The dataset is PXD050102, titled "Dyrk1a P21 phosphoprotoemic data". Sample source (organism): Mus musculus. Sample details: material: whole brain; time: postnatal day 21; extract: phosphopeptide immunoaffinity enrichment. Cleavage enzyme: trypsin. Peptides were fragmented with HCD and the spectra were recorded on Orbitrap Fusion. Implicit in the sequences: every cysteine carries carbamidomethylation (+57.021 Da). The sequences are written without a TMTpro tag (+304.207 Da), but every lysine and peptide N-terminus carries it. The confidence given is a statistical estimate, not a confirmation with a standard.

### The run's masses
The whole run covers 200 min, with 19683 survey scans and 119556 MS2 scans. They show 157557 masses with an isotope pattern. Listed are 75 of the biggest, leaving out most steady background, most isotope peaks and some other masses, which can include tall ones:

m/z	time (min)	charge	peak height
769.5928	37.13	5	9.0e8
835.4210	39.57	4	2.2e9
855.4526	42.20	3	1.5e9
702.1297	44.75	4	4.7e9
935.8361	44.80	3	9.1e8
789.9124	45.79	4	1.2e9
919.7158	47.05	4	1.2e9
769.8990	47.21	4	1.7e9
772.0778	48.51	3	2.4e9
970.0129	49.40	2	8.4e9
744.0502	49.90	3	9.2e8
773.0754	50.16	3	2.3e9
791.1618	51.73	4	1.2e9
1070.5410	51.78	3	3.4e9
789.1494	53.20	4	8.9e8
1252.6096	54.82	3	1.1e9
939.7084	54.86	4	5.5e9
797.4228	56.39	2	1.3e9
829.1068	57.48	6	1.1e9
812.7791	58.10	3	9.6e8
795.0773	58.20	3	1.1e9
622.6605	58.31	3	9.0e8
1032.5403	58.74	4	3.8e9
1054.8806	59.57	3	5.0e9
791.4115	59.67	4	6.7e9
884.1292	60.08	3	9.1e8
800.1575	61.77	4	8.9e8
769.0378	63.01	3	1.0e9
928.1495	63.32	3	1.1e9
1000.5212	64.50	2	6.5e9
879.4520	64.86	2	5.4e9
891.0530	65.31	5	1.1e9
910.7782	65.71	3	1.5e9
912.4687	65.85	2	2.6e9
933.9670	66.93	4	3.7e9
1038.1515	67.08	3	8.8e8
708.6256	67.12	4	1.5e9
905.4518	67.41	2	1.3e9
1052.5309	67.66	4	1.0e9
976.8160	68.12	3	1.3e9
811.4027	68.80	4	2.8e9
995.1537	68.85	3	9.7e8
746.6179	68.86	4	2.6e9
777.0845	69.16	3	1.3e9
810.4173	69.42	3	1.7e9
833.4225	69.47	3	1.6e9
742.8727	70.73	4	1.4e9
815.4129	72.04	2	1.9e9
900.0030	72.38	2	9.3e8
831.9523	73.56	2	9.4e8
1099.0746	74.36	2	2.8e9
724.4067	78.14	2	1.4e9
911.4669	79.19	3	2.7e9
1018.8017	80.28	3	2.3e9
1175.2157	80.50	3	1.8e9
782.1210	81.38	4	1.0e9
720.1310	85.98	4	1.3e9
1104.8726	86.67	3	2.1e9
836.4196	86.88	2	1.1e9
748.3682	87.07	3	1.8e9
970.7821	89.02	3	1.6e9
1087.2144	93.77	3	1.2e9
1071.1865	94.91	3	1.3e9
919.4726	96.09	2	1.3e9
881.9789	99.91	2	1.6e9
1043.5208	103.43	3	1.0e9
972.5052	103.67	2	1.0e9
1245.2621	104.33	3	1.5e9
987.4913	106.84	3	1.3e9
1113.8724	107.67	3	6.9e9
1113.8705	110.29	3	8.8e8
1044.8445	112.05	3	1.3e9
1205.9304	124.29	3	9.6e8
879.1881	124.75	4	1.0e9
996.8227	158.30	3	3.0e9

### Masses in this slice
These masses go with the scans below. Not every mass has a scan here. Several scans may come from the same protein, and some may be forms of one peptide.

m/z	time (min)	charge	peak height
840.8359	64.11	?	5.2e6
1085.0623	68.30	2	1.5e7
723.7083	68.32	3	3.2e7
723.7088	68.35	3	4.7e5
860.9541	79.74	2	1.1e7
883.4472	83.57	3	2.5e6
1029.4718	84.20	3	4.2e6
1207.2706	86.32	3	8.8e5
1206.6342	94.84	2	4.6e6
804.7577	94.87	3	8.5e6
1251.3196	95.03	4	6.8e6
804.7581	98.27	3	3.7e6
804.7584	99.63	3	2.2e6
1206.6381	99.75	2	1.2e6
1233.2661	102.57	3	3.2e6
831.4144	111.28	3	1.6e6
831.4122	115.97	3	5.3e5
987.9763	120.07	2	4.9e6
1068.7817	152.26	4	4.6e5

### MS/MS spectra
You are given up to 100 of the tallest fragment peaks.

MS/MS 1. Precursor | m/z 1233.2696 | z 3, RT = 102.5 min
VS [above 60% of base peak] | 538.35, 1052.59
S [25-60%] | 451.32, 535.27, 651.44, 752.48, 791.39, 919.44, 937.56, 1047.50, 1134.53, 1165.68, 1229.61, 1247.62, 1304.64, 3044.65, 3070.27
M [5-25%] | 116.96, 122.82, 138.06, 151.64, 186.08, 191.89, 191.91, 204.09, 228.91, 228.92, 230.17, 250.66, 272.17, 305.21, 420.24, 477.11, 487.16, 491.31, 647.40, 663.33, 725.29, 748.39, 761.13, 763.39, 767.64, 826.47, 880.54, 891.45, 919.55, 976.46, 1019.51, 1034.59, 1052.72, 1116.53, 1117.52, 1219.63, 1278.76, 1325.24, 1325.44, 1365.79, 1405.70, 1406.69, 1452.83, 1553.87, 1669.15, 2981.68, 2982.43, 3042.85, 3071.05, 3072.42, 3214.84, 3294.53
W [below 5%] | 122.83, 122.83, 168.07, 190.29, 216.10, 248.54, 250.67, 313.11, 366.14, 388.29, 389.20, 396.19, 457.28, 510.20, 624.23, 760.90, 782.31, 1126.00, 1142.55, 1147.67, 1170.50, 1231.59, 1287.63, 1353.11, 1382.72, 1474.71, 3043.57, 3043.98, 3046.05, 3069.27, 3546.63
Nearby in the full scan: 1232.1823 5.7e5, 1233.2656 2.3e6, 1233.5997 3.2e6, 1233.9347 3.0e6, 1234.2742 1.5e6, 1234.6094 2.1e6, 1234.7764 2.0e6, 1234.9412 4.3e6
What each peak is:
451.32  y1 +K
538.35  y2 +S
651.44  y3 +L
752.48  y4 +T
880.54  y5 +Q
937.56  y6 +G
1052.59  y7 +D
1165.68  y8 +I
1278.76  y9 +L
1365.79  y10 +S
1452.83  y11 +S
1553.87  y12 +T
420.24  b1 +D
535.27  b2 +D
663.33  b3 +Q
791.39  b4 +Q
919.44  b5 +Q
976.46  b6 +G
1047.50  b7 +A
1134.53  b8 +S
1247.62  b9 +L
1304.64  b10 +G
1405.70  b11 +T
919.55  y6-H2O
1034.59  y7-H2O
1147.67  y8-H2O
1116.53  b8-H2O
1117.52  b8-NH3
1229.61  b9-H2O
1474.71  b12-H3PO4
763.39  a4
891.45  a5
1019.51  a7
1219.63  a9
216.10  internal SQ
389.20  internal TSSL
305.21  cleaved tag
Candidates, best first:
  DDQQQGASLGTS[+79.9663]QDNSQTSSLIDGQTLSK - 50%
  DDQQQGASLGTSQDNS[+79.9663]QTSSLIDGQTLSK - 45%
Protein: Long-chain-fatty-acid--CoA ligase ACSBG1 (Acsbg1, Q99PU5)

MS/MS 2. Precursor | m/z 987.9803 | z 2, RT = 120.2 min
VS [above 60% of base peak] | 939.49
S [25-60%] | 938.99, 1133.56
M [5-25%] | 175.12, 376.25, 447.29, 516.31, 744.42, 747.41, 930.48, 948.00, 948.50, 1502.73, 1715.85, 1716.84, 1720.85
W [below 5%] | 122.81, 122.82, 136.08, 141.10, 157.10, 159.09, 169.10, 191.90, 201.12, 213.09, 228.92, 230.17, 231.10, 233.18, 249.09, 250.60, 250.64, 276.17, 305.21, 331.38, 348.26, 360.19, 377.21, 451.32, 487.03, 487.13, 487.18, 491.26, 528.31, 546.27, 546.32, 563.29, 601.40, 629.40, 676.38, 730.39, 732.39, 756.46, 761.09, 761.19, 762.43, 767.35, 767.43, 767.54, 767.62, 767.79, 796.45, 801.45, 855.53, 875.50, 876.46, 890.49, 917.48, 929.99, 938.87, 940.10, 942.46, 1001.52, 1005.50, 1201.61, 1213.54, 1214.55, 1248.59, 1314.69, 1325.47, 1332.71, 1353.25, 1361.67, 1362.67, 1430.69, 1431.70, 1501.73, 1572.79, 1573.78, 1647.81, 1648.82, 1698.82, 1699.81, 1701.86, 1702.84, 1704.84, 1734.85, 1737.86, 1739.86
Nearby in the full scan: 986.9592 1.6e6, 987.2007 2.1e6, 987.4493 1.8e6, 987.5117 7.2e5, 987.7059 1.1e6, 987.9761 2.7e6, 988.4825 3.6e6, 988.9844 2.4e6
What each peak is:
175.12  y1 +R
276.17  y2 +T
377.21  y3 +T
563.29  y4 +W
676.38  y5 +L
747.41  y6 +A
876.46  y7 +E
1005.50  y8 +E
1133.56  y10 +GA
1248.59  y11 +D
1361.67  y12 +L
376.25  b1 +A
447.29  b2 +A
360.19  y3-NH3
546.27  y4-NH3
730.39  y6-NH3
1430.69  y13-H3PO4
1501.73  y14-H3PO4
516.31  b3-H3PO4
629.40  b4-H3PO4
744.42  b5-H3PO4
801.45  b6-H3PO4
1001.52  b8-H3PO4
1201.61  b10-H3PO4
1314.69  b11-H3PO4
348.26  a1
938.99  p-H3PO4^2+
159.09  Imm-W
305.21  cleaved tag
939.49  p-H3PO4^2+ 13C
1362.67  y12 13C
1431.70  y13-H3PO4 13C
1502.73  y14-H3PO4 13C
Candidates, best first:
  AAS[+79.9663]LDGAEEALWTTR - 99%
Protein: Long-chain-fatty-acid--CoA ligase ACSBG1 (Acsbg1, Q99PU5)

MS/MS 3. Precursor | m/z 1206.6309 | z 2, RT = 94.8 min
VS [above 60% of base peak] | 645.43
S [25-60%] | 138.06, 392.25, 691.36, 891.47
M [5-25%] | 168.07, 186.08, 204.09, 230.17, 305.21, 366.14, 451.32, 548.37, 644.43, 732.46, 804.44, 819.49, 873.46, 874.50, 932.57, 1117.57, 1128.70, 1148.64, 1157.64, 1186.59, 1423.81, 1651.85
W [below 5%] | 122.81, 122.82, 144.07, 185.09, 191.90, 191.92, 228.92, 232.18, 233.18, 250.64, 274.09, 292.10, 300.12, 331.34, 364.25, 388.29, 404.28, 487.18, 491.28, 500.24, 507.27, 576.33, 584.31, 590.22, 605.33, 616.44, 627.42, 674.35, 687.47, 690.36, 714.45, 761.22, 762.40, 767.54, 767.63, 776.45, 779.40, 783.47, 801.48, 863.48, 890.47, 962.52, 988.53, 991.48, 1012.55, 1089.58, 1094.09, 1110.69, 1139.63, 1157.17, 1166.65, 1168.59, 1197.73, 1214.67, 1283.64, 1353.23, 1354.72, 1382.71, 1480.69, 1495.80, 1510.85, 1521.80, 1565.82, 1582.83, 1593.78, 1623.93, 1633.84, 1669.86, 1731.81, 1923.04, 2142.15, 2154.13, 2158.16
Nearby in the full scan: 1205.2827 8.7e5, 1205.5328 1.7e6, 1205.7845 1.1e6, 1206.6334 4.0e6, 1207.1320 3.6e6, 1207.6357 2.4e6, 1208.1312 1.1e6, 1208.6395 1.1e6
What each peak is:
451.32  y1 +K
548.37  y2 +P
645.43  y3 +P
732.46  y4 +S
819.49  y5 +S
932.57  y6 +L
1128.70  y8 +PV
1521.80  y11 +PES[+79.9663]
392.25  b1 +S
576.33  b3 +PS
691.36  b4 +D
804.44  b5 +L
891.47  b6 +S
988.53  b7 +P
1117.57  b8 +E
1480.69  b11 +S[+79.9663]PV
1593.78  b12 +L
627.42  y3-H2O
714.45  y4-H2O
801.48  y5-H2O
1110.69  y8-H2O
1197.73  y9-H3PO4
1423.81  y11-H3PO4
1510.85  y12-H3PO4
1623.93  y13-H3PO4
1923.04  y16-H3PO4
873.46  b6-H2O
1186.59  b9-H3PO4
1283.64  b10-H3PO4
1382.71  b11-H3PO4
1495.80  b12-H3PO4
1582.83  b13-H3PO4
1669.86  b14-H3PO4
364.25  a1
776.45  a5
863.48  a6
1089.58  a8
1157.64  p-H3PO4^2+
185.09  internal PS
300.12  internal PSD
500.24  internal PSDLS
590.22  internal PES[+79.9663]PV
305.21  cleaved tag
Candidates, best first:
  SPSDLSPES[+79.9663]PVLSSPPK - 99%
Protein: Stathmin-3 (Stmn3, O70166)

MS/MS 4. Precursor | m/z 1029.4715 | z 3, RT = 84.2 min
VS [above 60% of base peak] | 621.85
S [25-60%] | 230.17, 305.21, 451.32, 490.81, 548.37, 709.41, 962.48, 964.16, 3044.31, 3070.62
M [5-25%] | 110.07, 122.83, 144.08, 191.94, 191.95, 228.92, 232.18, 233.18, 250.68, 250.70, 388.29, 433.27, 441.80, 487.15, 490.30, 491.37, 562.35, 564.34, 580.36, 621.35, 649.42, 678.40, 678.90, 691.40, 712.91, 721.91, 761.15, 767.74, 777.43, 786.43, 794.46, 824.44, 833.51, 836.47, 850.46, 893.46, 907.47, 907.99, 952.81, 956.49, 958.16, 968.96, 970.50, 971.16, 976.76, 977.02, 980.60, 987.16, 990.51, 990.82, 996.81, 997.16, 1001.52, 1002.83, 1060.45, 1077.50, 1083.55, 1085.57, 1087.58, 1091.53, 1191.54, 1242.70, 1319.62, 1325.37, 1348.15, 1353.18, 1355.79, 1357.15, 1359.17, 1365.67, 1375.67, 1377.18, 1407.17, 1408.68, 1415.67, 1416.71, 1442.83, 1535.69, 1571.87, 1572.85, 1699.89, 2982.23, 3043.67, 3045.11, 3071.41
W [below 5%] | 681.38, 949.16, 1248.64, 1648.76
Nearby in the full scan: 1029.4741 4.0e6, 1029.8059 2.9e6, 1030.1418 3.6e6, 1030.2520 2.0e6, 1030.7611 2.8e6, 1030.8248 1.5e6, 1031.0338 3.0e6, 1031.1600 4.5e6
What each peak is:
451.32  y1 +K
580.36  y2 +E
709.41  y3 +E
824.44  y4 +D
433.27  b1 +Q
980.60  b3 +KD
490.81  b3^2+
564.34  b4^2+ +F
1242.70  b5 +D
621.85  b5^2+
1355.79  b6 +I
678.40  b6^2+
1442.83  b7 +S
721.91  b7^2+
1571.87  b8 +E
786.43  b8^2+
1699.89  b9 +Q
850.46  b9^2+
907.47  b10^2+ +N
562.35  y2-H2O
691.40  y3-H2O
893.46  y5-H3PO4
1060.45  y6-H3PO4
712.91  b7-H2O^2+
777.43  b8-H2O^2+
956.49  b11-NH3^2+
996.81  p-H3PO4^3+
305.21  cleaved tag
678.90  b6^2+ 13C
Candidates, best first:
  QKDFDISEQNDS[+79.9663]S[+79.9663]DEEK - 99%
Protein: DnaJ homolog subfamily C member 1 (Dnajc1, Q61712)

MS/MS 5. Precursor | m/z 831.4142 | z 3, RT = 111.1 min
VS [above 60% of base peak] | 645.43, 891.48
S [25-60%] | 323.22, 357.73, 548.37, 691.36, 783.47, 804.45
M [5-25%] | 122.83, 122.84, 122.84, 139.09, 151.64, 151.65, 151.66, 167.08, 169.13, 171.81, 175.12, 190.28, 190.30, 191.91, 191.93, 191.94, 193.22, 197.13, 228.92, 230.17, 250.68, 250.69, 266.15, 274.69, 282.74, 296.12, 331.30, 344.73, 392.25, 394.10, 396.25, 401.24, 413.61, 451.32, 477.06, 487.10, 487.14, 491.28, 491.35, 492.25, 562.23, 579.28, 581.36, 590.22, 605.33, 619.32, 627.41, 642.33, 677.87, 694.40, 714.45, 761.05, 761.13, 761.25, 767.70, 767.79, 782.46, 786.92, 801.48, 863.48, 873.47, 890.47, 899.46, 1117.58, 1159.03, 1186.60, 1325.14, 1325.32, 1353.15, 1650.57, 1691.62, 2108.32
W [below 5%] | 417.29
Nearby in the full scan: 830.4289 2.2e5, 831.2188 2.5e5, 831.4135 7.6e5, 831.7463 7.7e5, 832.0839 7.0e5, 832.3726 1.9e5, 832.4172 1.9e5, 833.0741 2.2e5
Relative to scan 3, this peptide measures about 79.97 Da heavier. Shared peaks include that scan's b1, b4, b5, b6, b8, y1, y2 and y3. Shifted by that mass: scan 3's y5 to 899.46.
What each peak is:
451.32  y1 +K
548.37  y2 +P
274.69  y2^2+
645.43  y3 +P
323.22  y3^2+
899.46  y5 +SS[+79.9663]
392.25  b1 +S
691.36  b4 +PSD
804.45  b5 +L
891.48  b6 +S
1117.58  b8 +PE
627.41  y3-H2O
714.45  y4-H3PO4
357.73  y4-H3PO4^2+
801.48  y5-H3PO4
401.24  y5-H3PO4^2+
873.47  b6-H2O
1186.60  b9-H3PO4
863.48  a6
169.13  internal PV-CO
197.13  internal PV
394.10  internal PES[+79.9663]
590.22  internal PES[+79.9663]PV
Candidates, best first:
  SPSDLSPES[+79.9663]PVLSS[+79.9663]PPK - 98%
Protein: Stathmin-3 (Stmn3, O70166)

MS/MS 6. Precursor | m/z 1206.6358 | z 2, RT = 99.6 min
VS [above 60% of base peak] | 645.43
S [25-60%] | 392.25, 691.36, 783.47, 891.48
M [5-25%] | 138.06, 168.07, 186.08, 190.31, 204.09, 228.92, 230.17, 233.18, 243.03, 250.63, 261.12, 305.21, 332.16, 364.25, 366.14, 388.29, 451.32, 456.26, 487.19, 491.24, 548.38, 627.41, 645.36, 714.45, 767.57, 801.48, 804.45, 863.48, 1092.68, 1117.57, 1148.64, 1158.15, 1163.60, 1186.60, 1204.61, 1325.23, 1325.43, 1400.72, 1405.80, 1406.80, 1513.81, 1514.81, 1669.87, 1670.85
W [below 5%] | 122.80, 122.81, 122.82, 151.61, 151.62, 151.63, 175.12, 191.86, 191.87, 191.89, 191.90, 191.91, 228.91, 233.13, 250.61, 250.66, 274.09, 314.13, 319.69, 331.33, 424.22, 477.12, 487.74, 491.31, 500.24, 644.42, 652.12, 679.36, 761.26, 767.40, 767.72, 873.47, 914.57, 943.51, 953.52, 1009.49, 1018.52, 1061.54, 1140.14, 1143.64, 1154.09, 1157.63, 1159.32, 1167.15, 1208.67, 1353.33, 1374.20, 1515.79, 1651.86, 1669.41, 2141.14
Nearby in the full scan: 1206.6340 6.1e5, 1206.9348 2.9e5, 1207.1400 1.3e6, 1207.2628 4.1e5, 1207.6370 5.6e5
Same precursor as scan 3, but 5 min later. A modification may sit on another residue here, which would move the fragments between the two sites. Recurring here: that scan's b1, b4, b5, b6, b8, y1, y2 and y3.
What each peak is:
451.32  y1 +K
548.38  y2 +P
645.43  y3 +P
1208.67  y8
392.25  b1 +S
691.36  b4 +PSD
804.45  b5 +L
891.48  b6 +S
1117.57  b8 +PE
1204.61  b9 +S
1400.72  b11 +PV
1513.81  b12 +L
627.41  y3-H2O
714.45  y4-H3PO4
801.48  y5-H3PO4
914.57  y6-H3PO4
873.47  b6-H2O
1186.60  b9-H2O
1669.87  b14-H3PO4
364.25  a1
863.48  a6
314.13  internal SPE
500.24  internal PSDLS
305.21  cleaved tag
1514.81  b12 13C
Candidates, best first:
  SPSDLSPESPVLSS[+79.9663]PPK - 95%
Protein: Stathmin-3 (Stmn3, O70166)

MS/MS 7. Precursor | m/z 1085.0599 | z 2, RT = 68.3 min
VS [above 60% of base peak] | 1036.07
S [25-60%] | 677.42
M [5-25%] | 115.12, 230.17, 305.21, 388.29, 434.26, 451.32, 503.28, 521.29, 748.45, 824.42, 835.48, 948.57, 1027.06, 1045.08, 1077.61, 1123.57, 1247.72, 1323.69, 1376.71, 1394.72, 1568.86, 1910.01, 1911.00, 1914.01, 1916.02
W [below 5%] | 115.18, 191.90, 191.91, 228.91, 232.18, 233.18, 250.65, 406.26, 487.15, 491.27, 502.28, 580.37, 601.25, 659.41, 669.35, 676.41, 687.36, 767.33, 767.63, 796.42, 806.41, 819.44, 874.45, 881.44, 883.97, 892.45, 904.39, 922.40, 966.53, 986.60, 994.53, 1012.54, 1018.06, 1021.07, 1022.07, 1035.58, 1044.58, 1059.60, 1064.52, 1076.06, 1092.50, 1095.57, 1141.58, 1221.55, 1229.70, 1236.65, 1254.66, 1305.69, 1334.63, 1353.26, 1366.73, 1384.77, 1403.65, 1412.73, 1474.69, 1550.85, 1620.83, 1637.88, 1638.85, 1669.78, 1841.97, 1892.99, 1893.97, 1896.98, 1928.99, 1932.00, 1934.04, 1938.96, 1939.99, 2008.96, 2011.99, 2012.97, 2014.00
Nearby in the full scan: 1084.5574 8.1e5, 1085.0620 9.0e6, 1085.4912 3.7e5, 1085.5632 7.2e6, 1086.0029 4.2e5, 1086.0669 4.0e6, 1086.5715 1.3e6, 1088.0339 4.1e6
What each peak is:
451.32  y1 +K
580.37  y2 +E
677.42  y3 +P
748.45  y4 +A
835.48  y5 +S
948.57  y6 +L
1077.61  y7 +E
1247.72  y9 +GL
1384.77  y10 +H
1568.86  y12 +PS
434.26  b1 +E
601.25  b2 +S[+79.9663]
922.40  b5 +PSH
1092.50  b7 +GL
1221.55  b8 +E
1334.63  b9 +L
659.41  y3-H2O
1059.60  y7-H2O
1229.70  y9-H2O
1550.85  y12-H2O
1637.88  y13-H3PO4
819.44  y13-H3PO4^2+
503.28  b2-H3PO4
687.36  b4-H3PO4
767.33  b4-H2O
824.42  b5-H3PO4
904.39  b5-H2O
881.44  b6-H3PO4
994.53  b7-H3PO4
1123.57  b8-H3PO4
1236.65  b9-H3PO4
1323.69  b10-H3PO4
1403.65  b10-H2O
1394.72  b11-H3PO4
1474.69  b11-H2O
1620.83  b13-H3PO4
406.26  a1
1064.52  a7
1036.07  p-H3PO4^2+
1076.06  p-H2O^2+
305.21  cleaved tag
Candidates, best first:
  ES[+79.9663]PSHGLELSAPEK - 98%
Protein: Long-chain-fatty-acid--CoA ligase ACSBG1 (Acsbg1, Q99PU5)

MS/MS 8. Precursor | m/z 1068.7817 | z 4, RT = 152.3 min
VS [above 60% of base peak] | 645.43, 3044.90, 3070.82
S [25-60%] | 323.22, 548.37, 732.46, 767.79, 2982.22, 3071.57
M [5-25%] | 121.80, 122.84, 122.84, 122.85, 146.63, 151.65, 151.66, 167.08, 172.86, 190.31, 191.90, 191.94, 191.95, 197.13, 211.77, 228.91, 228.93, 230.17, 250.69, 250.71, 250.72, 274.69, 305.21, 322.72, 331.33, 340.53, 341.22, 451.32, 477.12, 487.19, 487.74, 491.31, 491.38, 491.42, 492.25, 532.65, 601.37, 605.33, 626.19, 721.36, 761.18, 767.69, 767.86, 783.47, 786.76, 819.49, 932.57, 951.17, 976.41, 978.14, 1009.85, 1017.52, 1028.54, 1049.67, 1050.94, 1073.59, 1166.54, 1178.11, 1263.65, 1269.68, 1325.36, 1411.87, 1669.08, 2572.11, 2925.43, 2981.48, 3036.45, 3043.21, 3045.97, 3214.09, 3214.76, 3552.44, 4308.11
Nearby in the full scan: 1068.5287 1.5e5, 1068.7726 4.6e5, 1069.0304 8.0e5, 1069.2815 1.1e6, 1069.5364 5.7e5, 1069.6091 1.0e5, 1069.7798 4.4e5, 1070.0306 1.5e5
What each peak is:
451.32  y1 +K
548.37  y2 +P
274.69  y2^2+
645.43  y3 +P
323.22  y3^2+
732.46  y4 +S
819.49  y5 +S
932.57  y6 +L
601.37  b3-H3PO4
721.36  b10-H3PO4^2+
305.21  cleaved tag
Candidates, best first:
  RAS[+79.9663]GQS[+79.9663]FEVILKS[+79.9663]PSDLS[+79.9663]PESPVLSSPPK - 20%
  RAS[+79.9663]GQS[+79.9663]FEVILKSPSDLS[+79.9663]PES[+79.9663]PVLSSPPK - 15%
  RASGQSFEVILKS[+79.9663]PS[+79.9663]DLS[+79.9663]PES[+79.9663]PVLSSPPK - 15%
  RAS[+79.9663]GQS[+79.9663]FEVILKS[+79.9663]PSDLSPES[+79.9663]PVLSSPPK - 15%
  anything else - 35%
Protein: Stathmin-3 (Stmn3, O70166), if the peptide is right

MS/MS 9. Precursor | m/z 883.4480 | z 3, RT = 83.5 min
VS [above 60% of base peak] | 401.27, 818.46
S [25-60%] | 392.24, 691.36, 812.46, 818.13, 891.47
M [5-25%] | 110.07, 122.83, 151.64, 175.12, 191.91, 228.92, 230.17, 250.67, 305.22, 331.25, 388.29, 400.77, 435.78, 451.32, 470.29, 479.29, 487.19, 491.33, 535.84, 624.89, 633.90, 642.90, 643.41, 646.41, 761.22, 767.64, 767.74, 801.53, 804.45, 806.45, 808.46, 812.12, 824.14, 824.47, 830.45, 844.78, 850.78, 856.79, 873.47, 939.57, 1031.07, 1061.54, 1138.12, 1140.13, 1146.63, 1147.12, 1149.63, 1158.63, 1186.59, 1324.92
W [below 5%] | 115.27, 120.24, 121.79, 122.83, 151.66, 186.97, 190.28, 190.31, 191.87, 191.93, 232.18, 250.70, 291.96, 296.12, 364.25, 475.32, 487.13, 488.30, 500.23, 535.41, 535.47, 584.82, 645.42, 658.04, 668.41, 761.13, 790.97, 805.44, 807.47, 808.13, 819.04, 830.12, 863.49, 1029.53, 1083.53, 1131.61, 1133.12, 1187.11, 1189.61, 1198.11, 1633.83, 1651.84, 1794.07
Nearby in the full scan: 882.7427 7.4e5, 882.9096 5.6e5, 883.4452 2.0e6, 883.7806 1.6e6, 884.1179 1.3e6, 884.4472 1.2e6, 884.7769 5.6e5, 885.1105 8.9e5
Compared with scan 5, this peptide measures about 156.10 Da heavier. Shared peaks include scan 5's b1, b4, b5 and b6. Shifted by that mass, divided by the ion's charge: that scan's y3 to 801.53 (y4 here), y3^2+ to 401.27 (y4^2+ here).
What each peak is:
175.12  y1 +R
801.53  y4 +PPK
401.27  y4^2+
584.82  y7^2+ +LSS[+79.9663]
392.24  b1 +S
691.36  b4 +PSD
804.45  b5 +L
891.47  b6 +S
435.78  y5-H3PO4^2+
479.29  y6-H3PO4^2+
535.84  y7-H3PO4^2+
633.90  y9-H3PO4^2+
830.45  y12-H3PO4^2+
873.47  b6-H2O
1186.59  b9-H3PO4
364.25  a1
863.49  a6
850.78  p-H3PO4^3+
500.23  internal PSDLS
305.22  cleaved tag
Candidates, best first:
  SPSDLSPES[+79.9663]PVLSS[+79.9663]PPKR - 98%
Protein: Stathmin-3 (Stmn3, O70166)

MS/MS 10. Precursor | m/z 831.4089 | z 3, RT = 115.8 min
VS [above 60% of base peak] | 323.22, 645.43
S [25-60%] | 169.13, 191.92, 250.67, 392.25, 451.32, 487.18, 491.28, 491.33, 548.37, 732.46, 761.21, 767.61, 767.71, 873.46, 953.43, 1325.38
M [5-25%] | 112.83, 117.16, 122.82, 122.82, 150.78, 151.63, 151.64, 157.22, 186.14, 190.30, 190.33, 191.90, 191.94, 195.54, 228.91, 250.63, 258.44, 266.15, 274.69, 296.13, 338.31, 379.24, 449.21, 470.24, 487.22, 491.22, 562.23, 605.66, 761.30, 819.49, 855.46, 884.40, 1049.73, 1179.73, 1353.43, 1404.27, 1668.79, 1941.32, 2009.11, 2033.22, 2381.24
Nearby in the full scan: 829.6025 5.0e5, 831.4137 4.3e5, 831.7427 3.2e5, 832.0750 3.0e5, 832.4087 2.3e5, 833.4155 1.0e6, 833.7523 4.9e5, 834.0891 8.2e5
Same precursor as scan 5, but 5 min later. A modification may sit on another residue here, which would move the fragments between the two sites. Recurring here: that scan's b1, y1, y2, y2^2+, y3 and y3^2+.
What each peak is:
451.32  y1 +K
548.37  y2 +P
274.69  y2^2+
645.43  y3 +P
323.22  y3^2+
732.46  y4 +S
819.49  y5 +S
392.25  b1 +S
884.40  b5
873.46  b6-H3PO4
953.43  b6-H2O
Candidates, best first:
  SPS[+79.9663]DLSPES[+79.9663]PVLSSPPK - 60%
  SPS[+79.9663]DLS[+79.9663]PESPVLSSPPK - 30%
Protein: Stathmin-3 (Stmn3, O70166)

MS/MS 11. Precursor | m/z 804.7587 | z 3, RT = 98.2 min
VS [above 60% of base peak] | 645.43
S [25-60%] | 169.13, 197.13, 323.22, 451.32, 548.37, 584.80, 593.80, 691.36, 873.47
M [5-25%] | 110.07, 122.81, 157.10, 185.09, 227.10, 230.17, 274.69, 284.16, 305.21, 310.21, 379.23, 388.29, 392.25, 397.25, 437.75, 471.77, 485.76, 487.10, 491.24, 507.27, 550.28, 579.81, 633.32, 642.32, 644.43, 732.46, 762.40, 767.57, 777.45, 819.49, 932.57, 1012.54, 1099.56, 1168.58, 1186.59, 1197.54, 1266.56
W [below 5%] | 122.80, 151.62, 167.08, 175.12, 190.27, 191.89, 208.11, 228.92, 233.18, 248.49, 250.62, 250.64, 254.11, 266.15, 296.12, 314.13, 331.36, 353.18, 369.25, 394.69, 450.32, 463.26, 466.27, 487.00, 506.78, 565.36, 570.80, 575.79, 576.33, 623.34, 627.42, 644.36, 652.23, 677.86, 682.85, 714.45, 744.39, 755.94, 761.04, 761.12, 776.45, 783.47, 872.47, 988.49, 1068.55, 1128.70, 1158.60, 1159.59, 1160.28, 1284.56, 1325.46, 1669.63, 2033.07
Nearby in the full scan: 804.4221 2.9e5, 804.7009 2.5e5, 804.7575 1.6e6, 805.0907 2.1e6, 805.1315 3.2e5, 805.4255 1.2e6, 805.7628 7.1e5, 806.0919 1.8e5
The same neutral mass as scan 6, at another charge. A modification may sit on another residue here, which would move the fragments between the two sites. Recurring here: scan 6's b1, b4, y1, y2 and y3.
What each peak is:
451.32  y1 +K
548.37  y2 +P
274.69  y2^2+
645.43  y3 +P
323.22  y3^2+
732.46  y4 +S
819.49  y5 +S
932.57  y6 +L
1128.70  y8 +PV
392.25  b1 +S
576.33  b3 +PS
691.36  b4 +D
1197.54  b8
1284.56  b9 +S
627.42  y3-H2O
714.45  y4-H2O
873.47  b6-H3PO4
1099.56  b8-H3PO4
1186.59  b9-H3PO4
1266.56  b9-H2O
157.10  internal PS-CO
167.08  internal PS-H2O
169.13  internal PV-CO
185.09  internal PS
197.13  internal PV
227.10  internal PE
266.15  internal SPV-H2O
284.16  internal SPV
296.12  internal PES-H2O
310.21  internal PVL
314.13  internal PES
397.25  internal SPVL
623.34  internal PESPVL
305.21  cleaved tag
Candidates, best first:
  SPSDLS[+79.9663]PESPVLSSPPK - 99%
Protein: Stathmin-3 (Stmn3, O70166)

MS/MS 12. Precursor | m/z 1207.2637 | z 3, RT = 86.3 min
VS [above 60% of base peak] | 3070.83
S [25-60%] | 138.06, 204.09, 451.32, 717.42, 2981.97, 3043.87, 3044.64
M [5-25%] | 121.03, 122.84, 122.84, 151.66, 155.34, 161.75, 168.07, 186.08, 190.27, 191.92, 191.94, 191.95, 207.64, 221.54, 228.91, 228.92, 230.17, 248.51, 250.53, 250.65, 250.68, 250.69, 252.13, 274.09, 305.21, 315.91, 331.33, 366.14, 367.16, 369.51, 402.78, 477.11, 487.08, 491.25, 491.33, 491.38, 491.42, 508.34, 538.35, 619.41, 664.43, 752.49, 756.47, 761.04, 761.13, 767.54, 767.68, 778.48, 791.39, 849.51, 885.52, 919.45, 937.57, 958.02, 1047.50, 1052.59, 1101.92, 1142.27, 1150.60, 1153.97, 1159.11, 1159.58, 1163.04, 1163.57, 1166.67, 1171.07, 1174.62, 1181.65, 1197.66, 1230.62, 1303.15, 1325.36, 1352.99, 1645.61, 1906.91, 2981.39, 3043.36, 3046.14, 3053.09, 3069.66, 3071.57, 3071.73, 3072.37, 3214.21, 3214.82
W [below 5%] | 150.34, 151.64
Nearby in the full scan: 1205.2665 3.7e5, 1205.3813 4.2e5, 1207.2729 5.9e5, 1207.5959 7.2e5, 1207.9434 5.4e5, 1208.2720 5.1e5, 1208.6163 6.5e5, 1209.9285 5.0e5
What each peak is:
451.32  y1 +K
538.35  y2 +S
752.49  y4 +TL
937.57  y6 +GQ
1052.59  y7 +D
791.39  b4
919.45  b5 +Q
1047.50  b7 +GA
305.21  cleaved tag
Candidates, best first:
  DDQQQGASLGTSQDN[+0.9840]SQTSSLIDGQTLSK as its M+1 isotope - 40%
  DDQQQGASLGTSQDNSQTSSLIDGQTLSK as its M+2 isotope - 25%
  DDQQQGASLGTSQDNSQ[+0.9840]TSSLIDGQTLSK as its M+1 isotope - 10%
  DDQQQGASLGTSQ[+0.9840]DNSQTSSLIDGQTLSK as its M+1 isotope - 10%
Protein: Long-chain-fatty-acid--CoA ligase ACSBG1 (Acsbg1, Q99PU5)

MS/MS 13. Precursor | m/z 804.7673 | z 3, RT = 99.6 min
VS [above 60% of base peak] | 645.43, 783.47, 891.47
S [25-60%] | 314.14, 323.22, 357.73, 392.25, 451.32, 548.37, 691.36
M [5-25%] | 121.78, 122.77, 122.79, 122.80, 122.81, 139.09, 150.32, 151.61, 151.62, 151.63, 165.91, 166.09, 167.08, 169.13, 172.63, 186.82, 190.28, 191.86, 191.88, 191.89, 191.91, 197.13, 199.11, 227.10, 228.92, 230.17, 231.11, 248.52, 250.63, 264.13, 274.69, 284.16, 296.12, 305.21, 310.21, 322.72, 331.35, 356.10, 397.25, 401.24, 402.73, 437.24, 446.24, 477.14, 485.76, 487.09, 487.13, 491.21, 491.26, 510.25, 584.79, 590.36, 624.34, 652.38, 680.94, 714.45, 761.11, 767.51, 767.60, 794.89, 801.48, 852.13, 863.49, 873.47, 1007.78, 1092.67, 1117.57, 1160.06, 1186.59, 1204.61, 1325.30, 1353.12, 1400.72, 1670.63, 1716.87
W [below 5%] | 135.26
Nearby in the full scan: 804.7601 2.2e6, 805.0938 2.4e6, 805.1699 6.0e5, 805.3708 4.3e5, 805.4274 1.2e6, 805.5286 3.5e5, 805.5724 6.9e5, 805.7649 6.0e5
The same neutral mass as scan 6, in a different charge state and at about the same time. The peaks in common include scan 6's b4, b6, b8, b9, b11, y1, y2 and y3.
What each peak is:
451.32  y1 +K
548.37  y2 +P
274.69  y2^2+
645.43  y3 +P
323.22  y3^2+
392.25  b1 +S
691.36  b4 +PSD
891.47  b6 +LS
1117.57  b8 +PE
1204.61  b9 +S
1400.72  b11 +PV
714.45  y4-H3PO4
357.73  y4-H3PO4^2+
801.48  y5-H3PO4
401.24  y5-H3PO4^2+
873.47  b6-H2O
1186.59  b9-H2O
863.49  a6
169.13  internal PV-CO
197.13  internal PV
199.11  internal PE-CO
227.10  internal PE
284.16  internal SPV
296.12  internal SPE-H2O
310.21  internal PVL
314.14  internal SPE
397.25  internal SPVL
510.25  internal PESPV
305.21  cleaved tag
Candidates, best first:
  SPSDLSPESPVLSS[+79.9663]PPK - 90%
Protein: Stathmin-3 (Stmn3, O70166)

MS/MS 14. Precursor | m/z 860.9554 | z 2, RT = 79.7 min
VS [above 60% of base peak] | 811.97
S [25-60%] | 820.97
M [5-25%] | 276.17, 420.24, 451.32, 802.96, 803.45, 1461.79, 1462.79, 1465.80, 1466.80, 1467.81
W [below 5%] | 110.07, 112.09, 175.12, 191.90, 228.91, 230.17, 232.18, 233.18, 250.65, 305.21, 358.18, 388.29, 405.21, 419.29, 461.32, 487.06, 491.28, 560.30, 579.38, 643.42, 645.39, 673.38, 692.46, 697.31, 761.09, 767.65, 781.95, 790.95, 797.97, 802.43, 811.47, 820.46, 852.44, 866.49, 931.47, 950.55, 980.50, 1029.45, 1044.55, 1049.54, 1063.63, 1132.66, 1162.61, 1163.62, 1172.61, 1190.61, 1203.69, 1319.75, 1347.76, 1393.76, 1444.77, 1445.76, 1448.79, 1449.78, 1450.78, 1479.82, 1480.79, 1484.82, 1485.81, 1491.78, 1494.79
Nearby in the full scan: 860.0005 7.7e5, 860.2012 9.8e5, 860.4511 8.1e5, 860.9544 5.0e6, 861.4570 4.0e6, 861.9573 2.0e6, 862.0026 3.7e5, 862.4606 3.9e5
What each peak is:
451.32  y1 +K
579.38  y2 +Q
692.46  y3 +L
950.55  y5 +EE
1063.63  y6 +L
420.24  b1 +D
491.28  b2 +A
1029.45  b6
1132.66  y7-H3PO4
1203.69  y8-H3PO4
560.30  b3-H3PO4
673.38  b4-H3PO4
802.43  b5-H3PO4
931.47  b6-H3PO4
1044.55  b7-H3PO4
1172.61  b8-H3PO4
811.97  p-H3PO4^2+
852.44  p-NH3^2+
305.21  cleaved tag
Candidates, best first:
  DAS[+79.9663]LEELQK - 99%
Protein: Stathmin-3 (Stmn3, O70166)

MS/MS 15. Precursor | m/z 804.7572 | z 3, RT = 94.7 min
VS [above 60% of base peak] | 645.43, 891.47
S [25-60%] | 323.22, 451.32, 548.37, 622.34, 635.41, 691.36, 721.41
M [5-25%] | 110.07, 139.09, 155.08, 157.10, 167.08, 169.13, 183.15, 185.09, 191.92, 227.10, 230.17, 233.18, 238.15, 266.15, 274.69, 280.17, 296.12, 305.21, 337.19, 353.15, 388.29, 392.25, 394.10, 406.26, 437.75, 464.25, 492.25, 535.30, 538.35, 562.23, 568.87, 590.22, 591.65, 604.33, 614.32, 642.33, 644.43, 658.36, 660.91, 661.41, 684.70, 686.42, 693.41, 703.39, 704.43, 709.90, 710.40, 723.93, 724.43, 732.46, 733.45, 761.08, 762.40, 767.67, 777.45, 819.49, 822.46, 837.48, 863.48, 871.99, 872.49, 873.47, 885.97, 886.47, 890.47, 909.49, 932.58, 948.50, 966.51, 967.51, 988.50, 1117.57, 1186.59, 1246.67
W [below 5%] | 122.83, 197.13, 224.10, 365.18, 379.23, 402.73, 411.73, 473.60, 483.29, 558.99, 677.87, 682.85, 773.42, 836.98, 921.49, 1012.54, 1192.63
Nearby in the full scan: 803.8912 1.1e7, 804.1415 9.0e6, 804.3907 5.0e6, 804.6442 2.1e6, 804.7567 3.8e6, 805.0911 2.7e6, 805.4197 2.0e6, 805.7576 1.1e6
The same neutral mass as scan 3, at another charge and at about the same time. Recurring here: scan 3's b6, b8, y1, y2, y3, y4, y5 and y6.
What each peak is:
451.32  y1 +K
548.37  y2 +P
274.69  y2^2+
645.43  y3 +P
323.22  y3^2+
732.46  y4 +S
819.49  y5 +S
932.58  y6 +L
392.25  b1 +S
691.36  b4 +PSD
891.47  b6 +LS
1117.57  b8 +PE
873.47  b6-H2O
1186.59  b9-H3PO4
863.48  a6
394.10  internal PES[+79.9663]
590.22  internal PES[+79.9663]PV
305.21  cleaved tag
Candidates, best first:
  SPSDLSPES[+79.9663]PVLSSPPK - 98%
Protein: Stathmin-3 (Stmn3, O70166)

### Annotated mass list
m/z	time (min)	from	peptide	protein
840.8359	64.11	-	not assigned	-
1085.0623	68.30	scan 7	ES[+79.9663]PSHGLELSAPEK	Acsbg1
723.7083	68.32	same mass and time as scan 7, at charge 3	ES[+79.9663]PSHGLELSAPEK	Acsbg1
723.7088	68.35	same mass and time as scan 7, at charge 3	ES[+79.9663]PSHGLELSAPEK	Acsbg1
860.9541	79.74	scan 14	DAS[+79.9663]LEELQK	Stmn3
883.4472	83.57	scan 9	SPSDLSPES[+79.9663]PVLSS[+79.9663]PPKR	Stmn3
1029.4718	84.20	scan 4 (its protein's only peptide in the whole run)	QKDFDISEQNDS[+79.9663]S[+79.9663]DEEK	Dnajc1 (rests on one peptide)
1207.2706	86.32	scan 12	DDQQQGASLGTSQDN[+0.9840]SQTSSLIDGQTLSK as its M+1 isotope (uncertain)	Acsbg1
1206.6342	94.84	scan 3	SPSDLSPES[+79.9663]PVLSSPPK	Stmn3
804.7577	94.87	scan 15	SPSDLSPES[+79.9663]PVLSSPPK	Stmn3
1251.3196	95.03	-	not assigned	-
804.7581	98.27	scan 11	SPSDLS[+79.9663]PESPVLSSPPK	Stmn3
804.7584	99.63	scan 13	SPSDLSPESPVLSS[+79.9663]PPK	Stmn3
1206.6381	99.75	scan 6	SPSDLSPESPVLSS[+79.9663]PPK	Stmn3
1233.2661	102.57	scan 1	DDQQQGASLGTS[+79.9663]QDNSQTSSLIDGQTLSK (site uncertain)	Acsbg1
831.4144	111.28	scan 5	SPSDLSPES[+79.9663]PVLSS[+79.9663]PPK	Stmn3
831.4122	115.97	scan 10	SPS[+79.9663]DLSPES[+79.9663]PVLSSPPK (site uncertain)	Stmn3
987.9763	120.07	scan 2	AAS[+79.9663]LDGAEEALWTTR	Acsbg1
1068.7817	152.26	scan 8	RAS[+79.9663]GQS[+79.9663]FEVILKS[+79.9663]PSDLS[+79.9663]PESPVLSSPPK (only a guess)	Stmn3, if the peptide is right

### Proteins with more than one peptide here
- Scans 1, 2, 7 and 12: 3 peptides of Long-chain-fatty-acid--CoA ligase ACSBG1 (Acsbg1, Q99PU5). These scans cover residues 23-65 and 68-82 of its 721 residues.
- Scans 3, 5, 6, 9, 10, 11, 13, 14 and 15: 3 peptides of Stathmin-3 (Stmn3, O70166). These scans cover residues 60-77 and 79-87 of its 180 residues. Scan 8 may belong here too.